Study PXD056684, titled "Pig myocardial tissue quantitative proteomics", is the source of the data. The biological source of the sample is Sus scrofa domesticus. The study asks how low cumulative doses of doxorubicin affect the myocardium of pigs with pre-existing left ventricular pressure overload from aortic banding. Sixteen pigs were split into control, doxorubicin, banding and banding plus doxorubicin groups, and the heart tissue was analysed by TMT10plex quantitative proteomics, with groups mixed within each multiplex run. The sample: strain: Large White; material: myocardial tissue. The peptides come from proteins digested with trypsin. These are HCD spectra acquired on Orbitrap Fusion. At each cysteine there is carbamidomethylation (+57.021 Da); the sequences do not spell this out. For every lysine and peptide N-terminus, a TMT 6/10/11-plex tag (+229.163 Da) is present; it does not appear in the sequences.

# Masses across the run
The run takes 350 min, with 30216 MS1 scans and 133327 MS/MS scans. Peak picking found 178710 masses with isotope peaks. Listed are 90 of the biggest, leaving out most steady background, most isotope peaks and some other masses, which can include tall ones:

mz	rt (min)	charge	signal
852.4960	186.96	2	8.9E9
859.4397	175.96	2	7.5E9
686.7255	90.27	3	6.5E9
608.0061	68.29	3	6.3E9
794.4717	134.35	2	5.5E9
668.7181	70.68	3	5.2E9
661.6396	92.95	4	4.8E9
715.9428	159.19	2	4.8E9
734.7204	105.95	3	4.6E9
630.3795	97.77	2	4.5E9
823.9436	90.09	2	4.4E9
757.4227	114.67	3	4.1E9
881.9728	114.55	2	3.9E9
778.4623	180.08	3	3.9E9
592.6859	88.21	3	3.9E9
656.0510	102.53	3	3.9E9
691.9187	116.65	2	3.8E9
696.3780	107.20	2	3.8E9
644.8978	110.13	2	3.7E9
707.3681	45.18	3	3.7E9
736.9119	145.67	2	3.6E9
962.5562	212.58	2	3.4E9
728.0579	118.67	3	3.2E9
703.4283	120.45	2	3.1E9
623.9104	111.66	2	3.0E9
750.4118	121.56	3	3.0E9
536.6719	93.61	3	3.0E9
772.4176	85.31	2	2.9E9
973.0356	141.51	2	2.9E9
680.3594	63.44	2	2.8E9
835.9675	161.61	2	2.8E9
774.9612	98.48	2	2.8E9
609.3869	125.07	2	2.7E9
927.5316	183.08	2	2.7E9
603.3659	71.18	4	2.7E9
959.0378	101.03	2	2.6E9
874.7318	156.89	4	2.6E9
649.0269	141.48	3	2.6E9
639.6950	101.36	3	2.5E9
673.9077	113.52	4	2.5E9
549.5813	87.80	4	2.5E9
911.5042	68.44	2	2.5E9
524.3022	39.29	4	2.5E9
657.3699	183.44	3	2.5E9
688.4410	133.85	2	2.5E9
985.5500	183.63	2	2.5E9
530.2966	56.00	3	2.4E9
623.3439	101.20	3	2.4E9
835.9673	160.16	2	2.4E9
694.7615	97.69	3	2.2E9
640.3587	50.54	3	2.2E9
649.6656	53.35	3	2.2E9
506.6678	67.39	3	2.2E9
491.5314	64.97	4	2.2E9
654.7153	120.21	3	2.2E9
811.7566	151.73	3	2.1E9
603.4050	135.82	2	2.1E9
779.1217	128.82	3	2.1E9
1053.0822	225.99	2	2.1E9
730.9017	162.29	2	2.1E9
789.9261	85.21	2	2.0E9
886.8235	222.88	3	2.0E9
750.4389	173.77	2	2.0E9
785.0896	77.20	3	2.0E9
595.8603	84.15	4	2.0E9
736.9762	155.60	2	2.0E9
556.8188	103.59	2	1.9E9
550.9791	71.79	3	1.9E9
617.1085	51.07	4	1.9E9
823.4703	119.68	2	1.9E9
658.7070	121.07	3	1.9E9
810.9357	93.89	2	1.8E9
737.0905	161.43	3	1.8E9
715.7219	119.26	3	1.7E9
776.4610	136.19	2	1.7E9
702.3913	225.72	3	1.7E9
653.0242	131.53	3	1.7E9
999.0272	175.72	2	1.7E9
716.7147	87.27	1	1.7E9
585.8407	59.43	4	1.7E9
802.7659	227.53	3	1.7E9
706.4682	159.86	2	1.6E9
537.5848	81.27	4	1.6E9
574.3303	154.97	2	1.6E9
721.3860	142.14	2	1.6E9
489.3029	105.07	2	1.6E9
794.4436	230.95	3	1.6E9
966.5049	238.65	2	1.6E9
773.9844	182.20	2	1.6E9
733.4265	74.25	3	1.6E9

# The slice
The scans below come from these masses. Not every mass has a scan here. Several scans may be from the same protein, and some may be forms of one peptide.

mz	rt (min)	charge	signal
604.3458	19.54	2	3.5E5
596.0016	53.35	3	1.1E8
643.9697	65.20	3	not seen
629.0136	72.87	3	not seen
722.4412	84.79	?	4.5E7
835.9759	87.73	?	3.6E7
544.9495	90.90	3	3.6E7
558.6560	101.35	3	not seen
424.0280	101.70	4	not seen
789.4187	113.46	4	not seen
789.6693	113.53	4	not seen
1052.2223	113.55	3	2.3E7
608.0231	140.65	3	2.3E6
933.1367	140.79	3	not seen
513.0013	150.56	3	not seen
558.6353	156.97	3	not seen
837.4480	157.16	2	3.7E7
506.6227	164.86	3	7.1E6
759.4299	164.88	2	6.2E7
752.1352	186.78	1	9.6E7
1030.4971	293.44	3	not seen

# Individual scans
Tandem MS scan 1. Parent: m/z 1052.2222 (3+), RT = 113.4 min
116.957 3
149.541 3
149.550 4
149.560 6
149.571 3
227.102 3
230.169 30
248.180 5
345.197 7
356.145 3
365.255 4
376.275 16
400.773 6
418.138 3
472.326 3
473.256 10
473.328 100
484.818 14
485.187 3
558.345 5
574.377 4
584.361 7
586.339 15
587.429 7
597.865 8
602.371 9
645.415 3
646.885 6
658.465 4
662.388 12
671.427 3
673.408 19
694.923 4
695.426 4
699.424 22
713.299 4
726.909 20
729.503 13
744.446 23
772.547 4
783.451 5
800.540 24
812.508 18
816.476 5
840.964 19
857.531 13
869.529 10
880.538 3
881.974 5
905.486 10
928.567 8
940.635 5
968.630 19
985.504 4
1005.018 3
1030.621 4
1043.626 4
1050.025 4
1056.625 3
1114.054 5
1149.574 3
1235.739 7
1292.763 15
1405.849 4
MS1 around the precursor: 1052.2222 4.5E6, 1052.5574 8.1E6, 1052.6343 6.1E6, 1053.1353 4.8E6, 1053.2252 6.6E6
Peak labels: int. PE at 227.102, intact tag at 230.169, int. PEE at 356.145, b3++ at 365.255, y1 at 376.275, b4++ at 400.773, int. CEQ at 418.138, y2 at 473.328, b6++ at 484.818, int. PEEE at 485.187, y3-H2O at 584.361, b1 at 587.429, b8++ at 597.865, y3 at 602.371, b2 at 658.465, b9++ at 662.388, y4 at 673.408, int. PEEELD at 713.299, b10++ at 726.909, b3 at 729.503, y5 at 744.446, a4 at 772.547, b11++ at 783.451, b4 at 800.540, b12++ at 840.964, y6 at 857.531, b13++ at 905.486, y7 at 928.567, a6 at 940.635, b6 at 968.630, b14++ at 985.504, b15++ at 1050.025, y8 at 1056.625, b16++ at 1114.054, b17++ at 1149.574
Best candidate: KAAAPAPEEELDECEQALAAEPK (almost certain, 99%)

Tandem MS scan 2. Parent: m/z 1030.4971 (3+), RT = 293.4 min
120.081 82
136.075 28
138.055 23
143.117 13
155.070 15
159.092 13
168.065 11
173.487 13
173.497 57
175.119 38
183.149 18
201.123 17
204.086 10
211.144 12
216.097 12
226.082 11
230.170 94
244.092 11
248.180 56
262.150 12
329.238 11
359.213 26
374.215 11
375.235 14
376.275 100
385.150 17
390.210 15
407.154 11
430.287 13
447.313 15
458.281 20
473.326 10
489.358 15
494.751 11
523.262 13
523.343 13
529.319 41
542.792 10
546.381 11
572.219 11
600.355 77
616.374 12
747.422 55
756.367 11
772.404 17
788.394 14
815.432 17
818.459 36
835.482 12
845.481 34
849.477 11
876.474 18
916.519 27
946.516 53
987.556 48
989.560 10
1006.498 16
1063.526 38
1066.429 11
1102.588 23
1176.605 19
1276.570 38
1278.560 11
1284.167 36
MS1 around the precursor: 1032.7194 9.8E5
Peak labels: imm. F at 120.081, imm. Y at 136.075, imm. W at 159.092, y1 at 175.119, intact tag at 230.170, y3 at 390.210, b5 at 772.404, b7 at 1006.498, b8 at 1063.526, y9 at 1066.429, b9 at 1176.605, y11 at 1276.570
Best candidate: QLGEDFSGIYCSLLPLGCWSADSQR isolated at M+1 (highly likely, 85%)

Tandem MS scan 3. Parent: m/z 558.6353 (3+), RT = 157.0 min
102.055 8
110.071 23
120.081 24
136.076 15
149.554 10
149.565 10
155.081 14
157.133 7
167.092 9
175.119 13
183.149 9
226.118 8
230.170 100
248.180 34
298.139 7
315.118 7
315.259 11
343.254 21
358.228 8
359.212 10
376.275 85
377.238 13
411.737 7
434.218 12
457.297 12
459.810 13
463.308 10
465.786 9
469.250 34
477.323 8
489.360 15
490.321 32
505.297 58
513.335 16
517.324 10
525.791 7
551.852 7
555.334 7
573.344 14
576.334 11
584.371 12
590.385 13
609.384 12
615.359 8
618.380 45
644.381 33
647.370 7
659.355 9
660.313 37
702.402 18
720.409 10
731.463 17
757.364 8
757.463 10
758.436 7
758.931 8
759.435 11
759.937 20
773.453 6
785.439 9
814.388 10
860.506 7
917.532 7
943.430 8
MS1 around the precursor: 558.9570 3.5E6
Peak labels: imm. E at 102.055, imm. F at 120.081, y1 at 175.119, intact tag at 230.170, int. PEA at 298.139, b1 at 377.238, y4 at 434.218, b2 at 505.297, a3 at 590.385, b3 at 618.380, y6 at 660.313, b4 at 731.463, y7 at 757.364, y8 at 814.388, b5 at 860.506, b6 at 917.532, y9 at 943.430
Best candidate: FQLLEGPPEAMGR (almost certain, 99%)

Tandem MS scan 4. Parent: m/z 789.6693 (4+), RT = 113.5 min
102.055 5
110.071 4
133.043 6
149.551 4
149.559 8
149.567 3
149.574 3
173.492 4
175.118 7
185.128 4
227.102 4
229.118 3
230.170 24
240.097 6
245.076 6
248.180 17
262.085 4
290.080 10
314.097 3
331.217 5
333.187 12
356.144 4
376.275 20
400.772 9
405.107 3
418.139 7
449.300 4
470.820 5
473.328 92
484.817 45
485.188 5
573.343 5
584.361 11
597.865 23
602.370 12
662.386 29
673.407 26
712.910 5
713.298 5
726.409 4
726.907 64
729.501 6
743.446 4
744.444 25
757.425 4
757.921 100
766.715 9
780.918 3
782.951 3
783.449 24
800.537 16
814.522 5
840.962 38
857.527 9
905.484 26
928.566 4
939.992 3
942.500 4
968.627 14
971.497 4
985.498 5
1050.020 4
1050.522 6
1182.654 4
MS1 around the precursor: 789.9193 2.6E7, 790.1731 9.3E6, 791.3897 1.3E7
Peak labels: imm. E at 102.055, imm. C(cam) at 133.043, int. AL at 185.128, int. PE at 227.102, int. LD at 229.118, intact tag at 230.170, int. DE at 245.076, int. EC-CO at 262.085, int. EC at 290.080, int. PEE at 356.144, y1 at 376.275, b4++ at 400.772, int. DEC at 405.107, int. CEQ at 418.139, b5++ at 449.300, y2 at 473.328, b6++ at 484.817, int. PEEE at 485.188, y3-H2O at 584.361, b8++ at 597.865, y3 at 602.370, b9++ at 662.386, y4 at 673.407, int. PEEELD at 713.298, b10++ at 726.907, b3 at 729.501, y5 at 744.444, b11++ at 783.449, b4 at 800.537, b12++ at 840.962, y6 at 857.527, b13++ at 905.484, y7 at 928.566, b6 at 968.627, b14++ at 985.498, b15++ at 1050.020, b15++ isotope at 1050.522
Best candidate: KAAAPAPEEELDECEQALAAEPK isolated at M+1 (almost certain, 99%)

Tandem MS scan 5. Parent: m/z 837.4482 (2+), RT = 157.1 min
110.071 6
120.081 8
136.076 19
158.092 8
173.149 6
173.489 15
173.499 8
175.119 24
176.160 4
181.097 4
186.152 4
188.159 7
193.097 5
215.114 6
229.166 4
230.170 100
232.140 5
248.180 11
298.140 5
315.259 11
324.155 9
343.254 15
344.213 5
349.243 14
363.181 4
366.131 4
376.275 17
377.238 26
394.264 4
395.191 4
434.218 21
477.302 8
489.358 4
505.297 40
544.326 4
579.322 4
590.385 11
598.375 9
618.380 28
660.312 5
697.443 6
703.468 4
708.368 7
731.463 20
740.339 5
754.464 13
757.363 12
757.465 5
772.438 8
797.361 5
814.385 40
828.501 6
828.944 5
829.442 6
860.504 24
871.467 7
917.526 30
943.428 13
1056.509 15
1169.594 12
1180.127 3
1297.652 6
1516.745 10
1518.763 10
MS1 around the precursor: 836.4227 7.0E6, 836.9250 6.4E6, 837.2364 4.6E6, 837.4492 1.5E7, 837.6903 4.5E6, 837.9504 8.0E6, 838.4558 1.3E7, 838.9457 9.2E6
The same neutral mass as scan 3, in a different charge state and at about the same time. Shared peaks include scan 3's b5, b6, y1, y4, y6, y7, y8 and y9.
Peak labels: imm. F at 120.081, y1-NH3 at 158.092, y1 at 175.119, y2-NH3 at 215.114, intact tag at 230.170, y2 at 232.140, int. PEA at 298.140, int. PPE at 324.155, a1 at 349.243, y3 at 363.181, b1 at 377.238, int. PPEA at 395.191, y4 at 434.218, a2 at 477.302, b2 at 505.297, a3 at 590.385, b3 at 618.380, y6 at 660.312, a4 at 703.468, b4 at 731.463, y7-NH3 at 740.339, y7 at 757.363, y8-NH3 at 797.361, y8 at 814.385, b5 at 860.504, b6 at 917.526, y9 at 943.428, y10 at 1056.509, y11 at 1169.594, y12 at 1297.652
Best candidate: FQLLEGPPEAMGR (almost certain, 99%)

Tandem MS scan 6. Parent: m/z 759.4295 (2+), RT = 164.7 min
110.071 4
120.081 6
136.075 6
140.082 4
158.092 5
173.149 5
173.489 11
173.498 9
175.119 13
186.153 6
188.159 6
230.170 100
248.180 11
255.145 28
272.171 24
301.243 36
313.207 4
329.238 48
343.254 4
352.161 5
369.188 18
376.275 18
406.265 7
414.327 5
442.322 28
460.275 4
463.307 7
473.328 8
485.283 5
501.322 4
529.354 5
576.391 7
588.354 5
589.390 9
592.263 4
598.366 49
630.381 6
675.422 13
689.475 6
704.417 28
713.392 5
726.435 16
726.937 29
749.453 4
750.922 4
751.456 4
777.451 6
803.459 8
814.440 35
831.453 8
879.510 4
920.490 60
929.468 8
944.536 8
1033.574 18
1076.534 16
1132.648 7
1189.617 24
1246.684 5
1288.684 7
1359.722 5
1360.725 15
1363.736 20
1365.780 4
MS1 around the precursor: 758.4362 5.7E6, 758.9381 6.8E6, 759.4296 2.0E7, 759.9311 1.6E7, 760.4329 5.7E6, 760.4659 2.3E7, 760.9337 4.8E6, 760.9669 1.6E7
Peak labels: imm. F at 120.081, y1-NH3 at 158.092, y1 at 175.119, intact tag at 230.170, y2-NH3 at 255.145, y2 at 272.171, a1 at 301.243, b1 at 329.238, y3-NH3 at 369.188, a2 at 414.327, b2 at 442.322, y4 at 485.283, b3 at 589.390, y5 at 598.366, b4 at 704.417, y6 at 713.392, parent-NH3++ at 750.922, y7 at 814.440, b6 at 920.490, y8 at 929.468, b7 at 1033.574, y9 at 1076.534, b8 at 1132.648, y10 at 1189.617, b9 at 1246.684
Best candidate: VLFDTDLVNPR (almost certain, 99%)

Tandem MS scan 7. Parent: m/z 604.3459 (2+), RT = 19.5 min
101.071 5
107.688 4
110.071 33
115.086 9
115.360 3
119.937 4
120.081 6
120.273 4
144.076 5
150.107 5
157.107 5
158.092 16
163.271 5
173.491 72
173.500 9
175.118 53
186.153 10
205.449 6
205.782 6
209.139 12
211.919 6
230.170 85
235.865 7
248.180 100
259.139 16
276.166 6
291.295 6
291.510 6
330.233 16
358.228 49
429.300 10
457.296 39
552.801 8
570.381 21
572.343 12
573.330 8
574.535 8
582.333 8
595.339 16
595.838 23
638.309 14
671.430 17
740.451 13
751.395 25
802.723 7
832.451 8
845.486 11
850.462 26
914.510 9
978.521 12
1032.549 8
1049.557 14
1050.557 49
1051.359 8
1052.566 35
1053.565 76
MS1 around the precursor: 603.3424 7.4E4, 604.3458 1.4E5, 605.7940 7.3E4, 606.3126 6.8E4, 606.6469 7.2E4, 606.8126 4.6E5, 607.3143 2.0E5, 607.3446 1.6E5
Peak labels: imm. Q at 101.071, y1-H2O at 157.107, y1-NH3 at 158.092, y1 at 175.118, intact tag at 230.170, y2-NH3 at 259.139, y2 at 276.166, a1 at 330.233, b1 at 358.228, a2 at 429.300, b2 at 457.296, b3 at 570.381, parent-H2O++ at 595.339, parent-NH3++ at 595.838, y6 at 638.309, b4 at 671.430, b5-H2O at 740.451, y7 at 751.395, y8-H2O at 832.451, b6 at 845.486, y8 at 850.462, b7-H2O at 914.510
Best candidate: QVITSSSTR (almost certain, 99%)

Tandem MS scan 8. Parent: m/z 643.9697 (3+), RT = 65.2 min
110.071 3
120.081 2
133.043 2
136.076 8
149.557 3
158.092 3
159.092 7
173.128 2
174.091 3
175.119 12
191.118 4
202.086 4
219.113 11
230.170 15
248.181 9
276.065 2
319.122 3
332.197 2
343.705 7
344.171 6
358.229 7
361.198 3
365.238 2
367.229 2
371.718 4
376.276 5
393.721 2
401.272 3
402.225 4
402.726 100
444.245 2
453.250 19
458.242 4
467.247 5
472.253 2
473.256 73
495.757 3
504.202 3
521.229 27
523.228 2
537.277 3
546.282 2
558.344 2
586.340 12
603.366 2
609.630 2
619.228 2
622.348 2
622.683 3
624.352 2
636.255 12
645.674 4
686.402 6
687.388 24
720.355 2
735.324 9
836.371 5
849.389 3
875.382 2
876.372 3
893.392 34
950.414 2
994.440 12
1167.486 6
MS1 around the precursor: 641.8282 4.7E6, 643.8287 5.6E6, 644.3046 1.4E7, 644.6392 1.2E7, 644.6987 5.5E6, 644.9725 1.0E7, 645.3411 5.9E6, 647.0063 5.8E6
Peak labels: no ion series assigned
Best candidate: not identified

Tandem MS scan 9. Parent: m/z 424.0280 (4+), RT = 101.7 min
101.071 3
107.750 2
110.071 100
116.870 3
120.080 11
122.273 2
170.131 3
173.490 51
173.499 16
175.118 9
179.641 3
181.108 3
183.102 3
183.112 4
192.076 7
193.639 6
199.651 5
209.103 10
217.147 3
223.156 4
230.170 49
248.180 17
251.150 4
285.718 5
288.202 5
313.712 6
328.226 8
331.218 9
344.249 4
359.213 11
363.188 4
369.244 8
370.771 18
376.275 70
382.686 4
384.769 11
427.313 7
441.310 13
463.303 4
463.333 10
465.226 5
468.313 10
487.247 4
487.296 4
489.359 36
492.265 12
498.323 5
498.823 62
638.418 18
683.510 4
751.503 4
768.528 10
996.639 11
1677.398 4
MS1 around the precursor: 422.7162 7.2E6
Peak labels: imm. H at 110.071, int. AH-CO at 181.108, b1++ at 193.639, int. AH at 209.103, int. HL-CO at 223.156, intact tag at 230.170, int. HL at 251.150, y3++ at 313.712, b4++ at 328.226, y1 at 376.275, b5++ at 384.769, b6++ at 441.310, b2-NH3 at 468.313, y2 at 489.359, b7++ at 498.823, b4-NH3 at 638.418, b5-NH3 at 751.503, b5 at 768.528, b7 at 996.639
Best candidate: RVLGLLDAHLK (almost certain, 99%)

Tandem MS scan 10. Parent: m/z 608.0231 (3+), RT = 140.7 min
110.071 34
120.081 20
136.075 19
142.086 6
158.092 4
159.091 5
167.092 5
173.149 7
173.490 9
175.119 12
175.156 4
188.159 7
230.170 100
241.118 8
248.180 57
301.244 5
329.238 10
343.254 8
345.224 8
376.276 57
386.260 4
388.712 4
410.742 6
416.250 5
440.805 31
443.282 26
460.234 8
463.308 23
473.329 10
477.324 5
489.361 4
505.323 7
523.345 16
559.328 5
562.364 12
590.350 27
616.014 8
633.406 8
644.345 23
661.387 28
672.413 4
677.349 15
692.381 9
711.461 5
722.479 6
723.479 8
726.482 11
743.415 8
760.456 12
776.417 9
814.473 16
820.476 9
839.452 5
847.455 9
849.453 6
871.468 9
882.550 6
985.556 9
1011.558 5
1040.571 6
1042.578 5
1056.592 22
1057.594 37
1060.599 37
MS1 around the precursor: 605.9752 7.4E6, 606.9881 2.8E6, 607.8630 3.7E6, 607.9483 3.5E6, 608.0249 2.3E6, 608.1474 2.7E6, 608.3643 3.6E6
Peak labels: intact tag at 230.170, y1 at 376.276, y2 at 463.308, b4 at 677.349, b5 at 776.417, b6 at 847.455
Best candidate: M[Oxidation]NSVVAIDLAVSK isolated at M+1 (highly likely, 85%)

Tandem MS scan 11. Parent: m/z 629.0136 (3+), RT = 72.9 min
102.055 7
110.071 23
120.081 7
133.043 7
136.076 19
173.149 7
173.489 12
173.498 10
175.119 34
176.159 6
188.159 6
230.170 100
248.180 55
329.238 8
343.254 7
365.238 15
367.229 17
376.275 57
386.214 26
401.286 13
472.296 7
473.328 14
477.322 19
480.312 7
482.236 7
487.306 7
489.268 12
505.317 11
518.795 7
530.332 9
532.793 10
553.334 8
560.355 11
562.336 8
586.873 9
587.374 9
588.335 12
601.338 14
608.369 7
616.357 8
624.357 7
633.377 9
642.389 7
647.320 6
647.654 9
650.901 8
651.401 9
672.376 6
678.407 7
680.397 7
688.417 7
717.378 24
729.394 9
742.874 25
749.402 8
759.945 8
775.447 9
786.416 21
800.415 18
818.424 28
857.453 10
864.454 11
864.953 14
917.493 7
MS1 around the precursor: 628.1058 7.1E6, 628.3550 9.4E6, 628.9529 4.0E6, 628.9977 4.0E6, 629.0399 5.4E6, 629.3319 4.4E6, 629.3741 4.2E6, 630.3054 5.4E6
Peak labels: imm. E at 102.055, imm. F at 120.081, imm. C(cam) at 133.043, y1 at 175.119, intact tag at 230.170, y3 at 401.286, b5++ at 532.793, b9++ at 742.874
Best candidate: KTSCEFTGDILR (less likely, 35%)
Likely interfering peptide: LEEAGGATSVQIEM[Oxidation]NKK, 4+, precursor 627.85. Ions: y1 at 376.275, b2 at 472.296, b3 at 601.338, b4 at 672.376, b5 at 729.394, b6 at 786.416, b7 at 857.453

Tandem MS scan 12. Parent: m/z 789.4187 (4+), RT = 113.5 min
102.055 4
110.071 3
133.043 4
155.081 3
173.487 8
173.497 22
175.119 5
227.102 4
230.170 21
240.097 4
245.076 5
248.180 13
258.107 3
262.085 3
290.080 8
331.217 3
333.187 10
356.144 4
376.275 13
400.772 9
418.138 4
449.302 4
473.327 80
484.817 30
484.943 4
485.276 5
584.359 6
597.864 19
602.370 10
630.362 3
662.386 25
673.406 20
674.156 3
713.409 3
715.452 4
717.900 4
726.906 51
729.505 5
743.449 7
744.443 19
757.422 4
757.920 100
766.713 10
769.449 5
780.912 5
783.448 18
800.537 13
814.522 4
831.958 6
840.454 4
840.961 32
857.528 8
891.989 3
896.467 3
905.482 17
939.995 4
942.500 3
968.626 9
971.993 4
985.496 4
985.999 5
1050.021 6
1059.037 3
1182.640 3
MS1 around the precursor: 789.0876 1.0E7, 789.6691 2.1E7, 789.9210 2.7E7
The same neutral mass as scan 1, at another charge and at about the same time. Shared peaks include scan 1's b14++, b15++, y1, y2, y3, y4, y5 and y6.
Peak labels: imm. E at 102.055, imm. C(cam) at 133.043, int. PE at 227.102, intact tag at 230.170, int. EQ-H2O at 240.097, int. DE at 245.076, int. EQ at 258.107, int. EC-CO at 262.085, int. EC at 290.080, int. PEE at 356.144, y1 at 376.275, b4++ at 400.772, int. CEQ at 418.138, b5++ at 449.302, y2 at 473.327, b6++ at 484.817, y3-H2O at 584.359, b8++ at 597.864, y3 at 602.370, b9++ at 662.386, y4 at 673.406, b10-H2O++ at 717.900, b10++ at 726.906, b3 at 729.505, y5 at 744.443, b11++ at 783.448, b4 at 800.537, b12-H2O++ at 831.958, b12++ at 840.961, y6 at 857.528, b13++ at 905.482, b6 at 968.626, b14++ at 985.496, b14++ isotope at 985.999, b15++ at 1050.021
Best candidate: KAAAPAPEEELDECEQALAAEPK (almost certain, 99%)

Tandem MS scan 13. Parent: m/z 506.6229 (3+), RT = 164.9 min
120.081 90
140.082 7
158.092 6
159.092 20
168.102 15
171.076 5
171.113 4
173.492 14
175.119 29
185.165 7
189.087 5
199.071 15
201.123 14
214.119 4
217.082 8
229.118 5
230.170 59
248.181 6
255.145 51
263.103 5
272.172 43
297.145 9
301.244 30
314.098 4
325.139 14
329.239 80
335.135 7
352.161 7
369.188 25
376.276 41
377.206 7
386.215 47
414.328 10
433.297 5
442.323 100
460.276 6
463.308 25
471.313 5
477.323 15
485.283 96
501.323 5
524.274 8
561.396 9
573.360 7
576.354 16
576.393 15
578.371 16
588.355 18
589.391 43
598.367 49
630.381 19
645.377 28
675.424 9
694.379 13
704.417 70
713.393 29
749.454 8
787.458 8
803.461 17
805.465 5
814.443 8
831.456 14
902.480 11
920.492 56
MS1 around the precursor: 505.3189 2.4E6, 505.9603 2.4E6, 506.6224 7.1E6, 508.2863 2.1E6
The same neutral mass as scan 6, in a different charge state and at about the same time. Shared peaks include that scan's b4, b6, y1, y2, y4, y5, y6 and y7.
Peak labels: imm. F at 120.081, y1-NH3 at 158.092, y1 at 175.119, int. DT-CO at 189.087, int. DT-H2O at 199.071, int. DL-CO at 201.123, int. VN at 214.119, int. DT at 217.082, int. DL at 229.118, intact tag at 230.170, y2-NH3 at 255.145, int. FD at 263.103, y2 at 272.172, a1 at 301.244, b1 at 329.239, y3-NH3 at 369.188, y3 at 386.215, a2 at 414.328, b2 at 442.323, y4 at 485.283, a3 at 561.396, b3 at 589.391, y5 at 598.367, b4 at 704.417, y6 at 713.393, b5-H2O at 787.458, b5 at 805.465, y7 at 814.443, b6-H2O at 902.480, b6 at 920.492
Best candidate: VLFDTDLVNPR (almost certain, 99%)
Likely interfering peptide: GTLSGWILSK, 3+, precursor 507.31. Ions: y1 at 376.276, y2 at 463.308, b3 at 501.323, y3 at 576.393, b4 at 588.355, b5 at 645.377, b6 at 831.456

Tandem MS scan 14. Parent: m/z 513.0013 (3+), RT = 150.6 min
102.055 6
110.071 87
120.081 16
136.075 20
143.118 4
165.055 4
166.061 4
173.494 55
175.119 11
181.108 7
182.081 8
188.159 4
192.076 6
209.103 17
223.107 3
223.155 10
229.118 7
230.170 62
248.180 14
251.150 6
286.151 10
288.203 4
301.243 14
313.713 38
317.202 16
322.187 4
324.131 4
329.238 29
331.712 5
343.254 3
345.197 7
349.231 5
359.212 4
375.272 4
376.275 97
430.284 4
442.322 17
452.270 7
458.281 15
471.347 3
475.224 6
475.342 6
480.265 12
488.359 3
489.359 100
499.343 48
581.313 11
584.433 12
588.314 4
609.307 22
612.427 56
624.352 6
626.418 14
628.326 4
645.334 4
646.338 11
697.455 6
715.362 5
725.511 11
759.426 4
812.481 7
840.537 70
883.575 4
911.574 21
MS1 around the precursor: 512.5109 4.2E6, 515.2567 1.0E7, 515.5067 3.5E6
Against scan 9, the neutral mass is about 156.10 Da lighter. Recurring here: scan 9's y1, y2 and y3++. Moved by the same mass: scan 9's b5 to 612.427 (b4 here), b7 to 840.537 (b6 here).
Peak labels: imm. H at 110.071, int. AH-CO at 181.108, int. AH at 209.103, int. HL-CO at 223.155, int. LD at 229.118, intact tag at 230.170, int. HL at 251.150, a1 at 301.243, y3++ at 313.713, int. AHL at 322.187, int. DAH at 324.131, b1 at 329.238, y4++ at 349.231, y1 at 376.275, b2 at 442.322, a3 at 471.347, y2 at 489.359, b3 at 499.343, a4 at 584.433, b4 at 612.427, y3 at 626.418, y4 at 697.455, b5 at 725.511, y5 at 812.481, b6 at 840.537, a7 at 883.575, b7 at 911.574
Best candidate: VLGLLDAHLK (almost certain, 99%)

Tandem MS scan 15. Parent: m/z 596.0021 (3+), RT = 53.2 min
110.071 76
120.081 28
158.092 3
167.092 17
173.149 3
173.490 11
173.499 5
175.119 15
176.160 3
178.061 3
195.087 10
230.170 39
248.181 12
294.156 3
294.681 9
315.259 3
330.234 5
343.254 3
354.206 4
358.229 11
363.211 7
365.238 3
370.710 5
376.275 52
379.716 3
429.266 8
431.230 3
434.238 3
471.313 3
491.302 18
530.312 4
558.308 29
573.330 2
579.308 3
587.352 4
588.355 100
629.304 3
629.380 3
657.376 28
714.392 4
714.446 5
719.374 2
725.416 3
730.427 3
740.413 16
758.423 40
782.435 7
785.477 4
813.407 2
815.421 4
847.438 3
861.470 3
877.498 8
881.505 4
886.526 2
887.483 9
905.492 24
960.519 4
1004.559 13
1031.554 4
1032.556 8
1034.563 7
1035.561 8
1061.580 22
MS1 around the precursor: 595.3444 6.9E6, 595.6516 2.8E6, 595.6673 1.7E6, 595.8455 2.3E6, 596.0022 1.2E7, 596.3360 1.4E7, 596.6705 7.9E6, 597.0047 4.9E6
Peak labels: imm. H at 110.071, imm. F at 120.081, int. GH-CO at 167.092, int. GH at 195.087, intact tag at 230.170, int. VGH at 294.156, y3++ at 294.681, a1 at 330.234, y4-H2O++ at 354.206, b1 at 358.229, y4++ at 363.211, y1 at 376.275, b2 at 429.266, y2 at 491.302, a3 at 530.312, b3 at 558.308, y3 at 588.355, a4 at 629.380, b4 at 657.376, y4 at 725.416, a5 at 730.427, b5-H2O at 740.413, b5 at 758.423, y5 at 782.435, a6 at 877.498, y6 at 881.505, b6-H2O at 887.483, b6 at 905.492, b7 at 1004.559, b8 at 1061.580
Best candidate: QAEVTFVGHPDK (almost certain, 99%)

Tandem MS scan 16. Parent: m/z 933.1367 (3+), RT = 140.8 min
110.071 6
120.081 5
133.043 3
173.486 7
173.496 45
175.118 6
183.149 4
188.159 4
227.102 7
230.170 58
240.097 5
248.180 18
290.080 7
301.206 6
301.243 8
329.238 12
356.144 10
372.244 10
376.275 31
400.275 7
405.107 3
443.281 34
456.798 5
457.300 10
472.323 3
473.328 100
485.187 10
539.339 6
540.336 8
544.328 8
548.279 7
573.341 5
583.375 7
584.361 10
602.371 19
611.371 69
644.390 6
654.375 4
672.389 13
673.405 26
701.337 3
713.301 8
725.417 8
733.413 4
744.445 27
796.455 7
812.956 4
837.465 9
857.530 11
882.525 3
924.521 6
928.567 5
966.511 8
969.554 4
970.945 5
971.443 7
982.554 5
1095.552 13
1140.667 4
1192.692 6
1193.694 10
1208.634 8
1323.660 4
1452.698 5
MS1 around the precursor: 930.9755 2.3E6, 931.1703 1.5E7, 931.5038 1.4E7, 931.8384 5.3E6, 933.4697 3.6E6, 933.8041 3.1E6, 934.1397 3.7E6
Against scan 1, the neutral mass is about 357.26 Da lighter. The peaks in common include that scan's y1, y2, y3, y4, y5, y6 and y7. Moved by the same mass: scan 1's b2 to 301.206 (b1 here), b3 to 372.244 (b2 here), b4 to 443.281 (b3 here), b6 to 611.371 (b5 here).
Peak labels: imm. C(cam) at 133.043, int. PE at 227.102, intact tag at 230.170, int. EC at 290.080, b1 at 301.206, int. PEE at 356.144, b2 at 372.244, y1 at 376.275, int. DEC at 405.107, b3 at 443.281, y2 at 473.328, int. PEEE at 485.187, b4 at 540.336, a5 at 583.375, y3-H2O at 584.361, y3 at 602.371, b5 at 611.371, y4 at 673.405, int. PEEELD at 713.301, y5 at 744.445, b7 at 837.465, y6 at 857.530, y7 at 928.567, b8 at 966.511, b9 at 1095.552, b10 at 1208.634, b11 at 1323.660, b12 at 1452.698
Best candidate: AAAPAPEEELDECEQALAAEPK (almost certain, 99%)
Likely interfering peptide: VAGSQPISVAWYK, 2+, precursor 932.54. Ions: b2 at 400.275, b3 at 457.300, y2 at 539.339, b4 at 544.328, b5 at 672.389, y3 at 725.417, y4 at 796.455, b7 at 882.525, b8 at 969.554, y6 at 982.554, y8 at 1192.692

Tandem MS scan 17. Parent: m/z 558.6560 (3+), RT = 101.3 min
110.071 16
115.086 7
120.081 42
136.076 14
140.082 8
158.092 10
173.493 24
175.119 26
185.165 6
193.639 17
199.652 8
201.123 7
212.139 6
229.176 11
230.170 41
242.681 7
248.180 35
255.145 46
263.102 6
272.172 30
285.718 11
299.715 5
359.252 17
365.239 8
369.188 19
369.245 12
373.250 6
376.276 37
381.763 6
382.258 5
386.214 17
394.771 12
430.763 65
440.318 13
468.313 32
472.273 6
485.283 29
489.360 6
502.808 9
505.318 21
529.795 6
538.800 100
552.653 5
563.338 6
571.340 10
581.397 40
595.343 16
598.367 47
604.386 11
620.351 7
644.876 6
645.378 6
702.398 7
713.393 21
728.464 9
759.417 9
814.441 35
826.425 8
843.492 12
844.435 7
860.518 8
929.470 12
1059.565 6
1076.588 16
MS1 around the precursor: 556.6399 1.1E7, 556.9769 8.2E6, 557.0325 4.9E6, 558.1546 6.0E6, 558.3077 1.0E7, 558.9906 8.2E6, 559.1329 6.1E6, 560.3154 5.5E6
Relative to scan 13, this peptide measures about 156.10 Da heavier. Shared peaks include scan 13's y1, y2, y3, y4, y5, y6 and y7. Shifted by that mass: that scan's b4 to 860.518 (b5 here), b6 to 1076.588 (b7 here).
Peak labels: imm. F at 120.081, y1-NH3 at 158.092, y1 at 175.119, b1++ at 193.639, intact tag at 230.170, y2-NH3 at 255.145, int. FD at 263.102, y2 at 272.172, b3++ at 299.715, y3-NH3 at 369.188, b4++ at 373.250, y3 at 386.214, b5++ at 430.763, b2-NH3 at 468.313, y4 at 485.283, b7-H2O++ at 529.795, b7++ at 538.800, parent-H2O+++ at 552.653, b3-NH3 at 581.397, b8++ at 595.343, y5 at 598.367, b9++ at 644.876, b9++ isotope at 645.378, y6 at 713.393, b4-NH3 at 728.464, y7 at 814.441, b5-NH3 at 843.492, b5 at 860.518, y8 at 929.470, b7-NH3 at 1059.565, b7 at 1076.588
Best candidate: RVLFDTDLVNPR (almost certain, 99%)

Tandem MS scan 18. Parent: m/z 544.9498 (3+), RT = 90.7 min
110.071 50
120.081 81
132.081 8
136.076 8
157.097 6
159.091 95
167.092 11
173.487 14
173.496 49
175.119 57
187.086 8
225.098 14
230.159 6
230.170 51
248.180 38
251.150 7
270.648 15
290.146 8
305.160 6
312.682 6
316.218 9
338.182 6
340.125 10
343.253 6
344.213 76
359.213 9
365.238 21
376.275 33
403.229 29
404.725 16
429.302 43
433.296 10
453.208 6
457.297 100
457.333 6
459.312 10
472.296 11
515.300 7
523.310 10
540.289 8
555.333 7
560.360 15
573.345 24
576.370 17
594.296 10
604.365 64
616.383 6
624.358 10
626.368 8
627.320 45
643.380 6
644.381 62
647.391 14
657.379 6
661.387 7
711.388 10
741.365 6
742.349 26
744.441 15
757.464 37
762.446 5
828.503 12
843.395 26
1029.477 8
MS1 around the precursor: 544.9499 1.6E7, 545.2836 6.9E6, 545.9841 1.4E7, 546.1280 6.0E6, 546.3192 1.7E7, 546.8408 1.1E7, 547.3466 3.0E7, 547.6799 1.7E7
Peak labels: imm. H at 110.071, imm. F at 120.081, imm. W at 159.091, y1 at 175.119, int. SH at 225.098, intact tag at 230.170, int. HL at 251.150, y4++ at 270.648, y2 at 290.146, y5-H2O++ at 305.160, a1 at 316.218, int. SHL at 338.182, int. DSH at 340.125, b1 at 344.213, y3 at 403.229, a2 at 429.302, int. DSHL at 453.208, b2 at 457.297, y4 at 540.289, a3 at 576.370, b3 at 604.365, y5 at 627.320, y6 at 742.349, y7 at 843.395, y8 at 1029.477
Best candidate: NIFWTDSHLDR (almost certain, 99%)

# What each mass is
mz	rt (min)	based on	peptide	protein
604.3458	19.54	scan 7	QVITSSSTR	NID1
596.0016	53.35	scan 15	QAEVTFVGHPDK	NID1
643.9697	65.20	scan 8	unassigned	-
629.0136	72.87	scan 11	KTSCEFTGDILR (only a guess)	ATP6V1B2, if the peptide is right
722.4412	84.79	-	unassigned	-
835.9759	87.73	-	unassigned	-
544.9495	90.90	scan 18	NIFWTDSHLDR	NID1
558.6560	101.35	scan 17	RVLFDTDLVNPR	NID1
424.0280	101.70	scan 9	RVLGLLDAHLK	EEF1G
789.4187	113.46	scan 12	KAAAPAPEEELDECEQALAAEPK	EEF1G
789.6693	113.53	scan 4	KAAAPAPEEELDECEQALAAEPK isolated at M+1	EEF1G
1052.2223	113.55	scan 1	KAAAPAPEEELDECEQALAAEPK	EEF1G
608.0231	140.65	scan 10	M[Oxidation]NSVVAIDLAVSK isolated at M+1	NID1
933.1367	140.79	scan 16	AAAPAPEEELDECEQALAAEPK	EEF1G
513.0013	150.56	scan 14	VLGLLDAHLK	EEF1G
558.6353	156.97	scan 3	FQLLEGPPEAMGR	GDI1
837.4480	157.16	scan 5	FQLLEGPPEAMGR	GDI1
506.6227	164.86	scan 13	VLFDTDLVNPR	NID1
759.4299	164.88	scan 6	VLFDTDLVNPR	NID1
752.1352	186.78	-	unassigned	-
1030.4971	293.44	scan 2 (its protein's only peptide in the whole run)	QLGEDFSGIYCSLLPLGCWSADSQR isolated at M+1	APEH (rests on one peptide)

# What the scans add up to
- Scans 1, 4, 9, 12, 14 and 16: 4 peptides of Elongation factor 1-gamma (EEF1G, Q29387). These scans cover residues 132-142 and 248-270 of its 432 residues.
- Scans 6, 7, 10, 13, 15, 17 and 18: 6 peptides of Nidogen-1 (NID1, F1RGY5). These scans cover residues 516-527, 576-584, 1028-1038, 1050-1061 and 1232-1244 of its 1309 residues.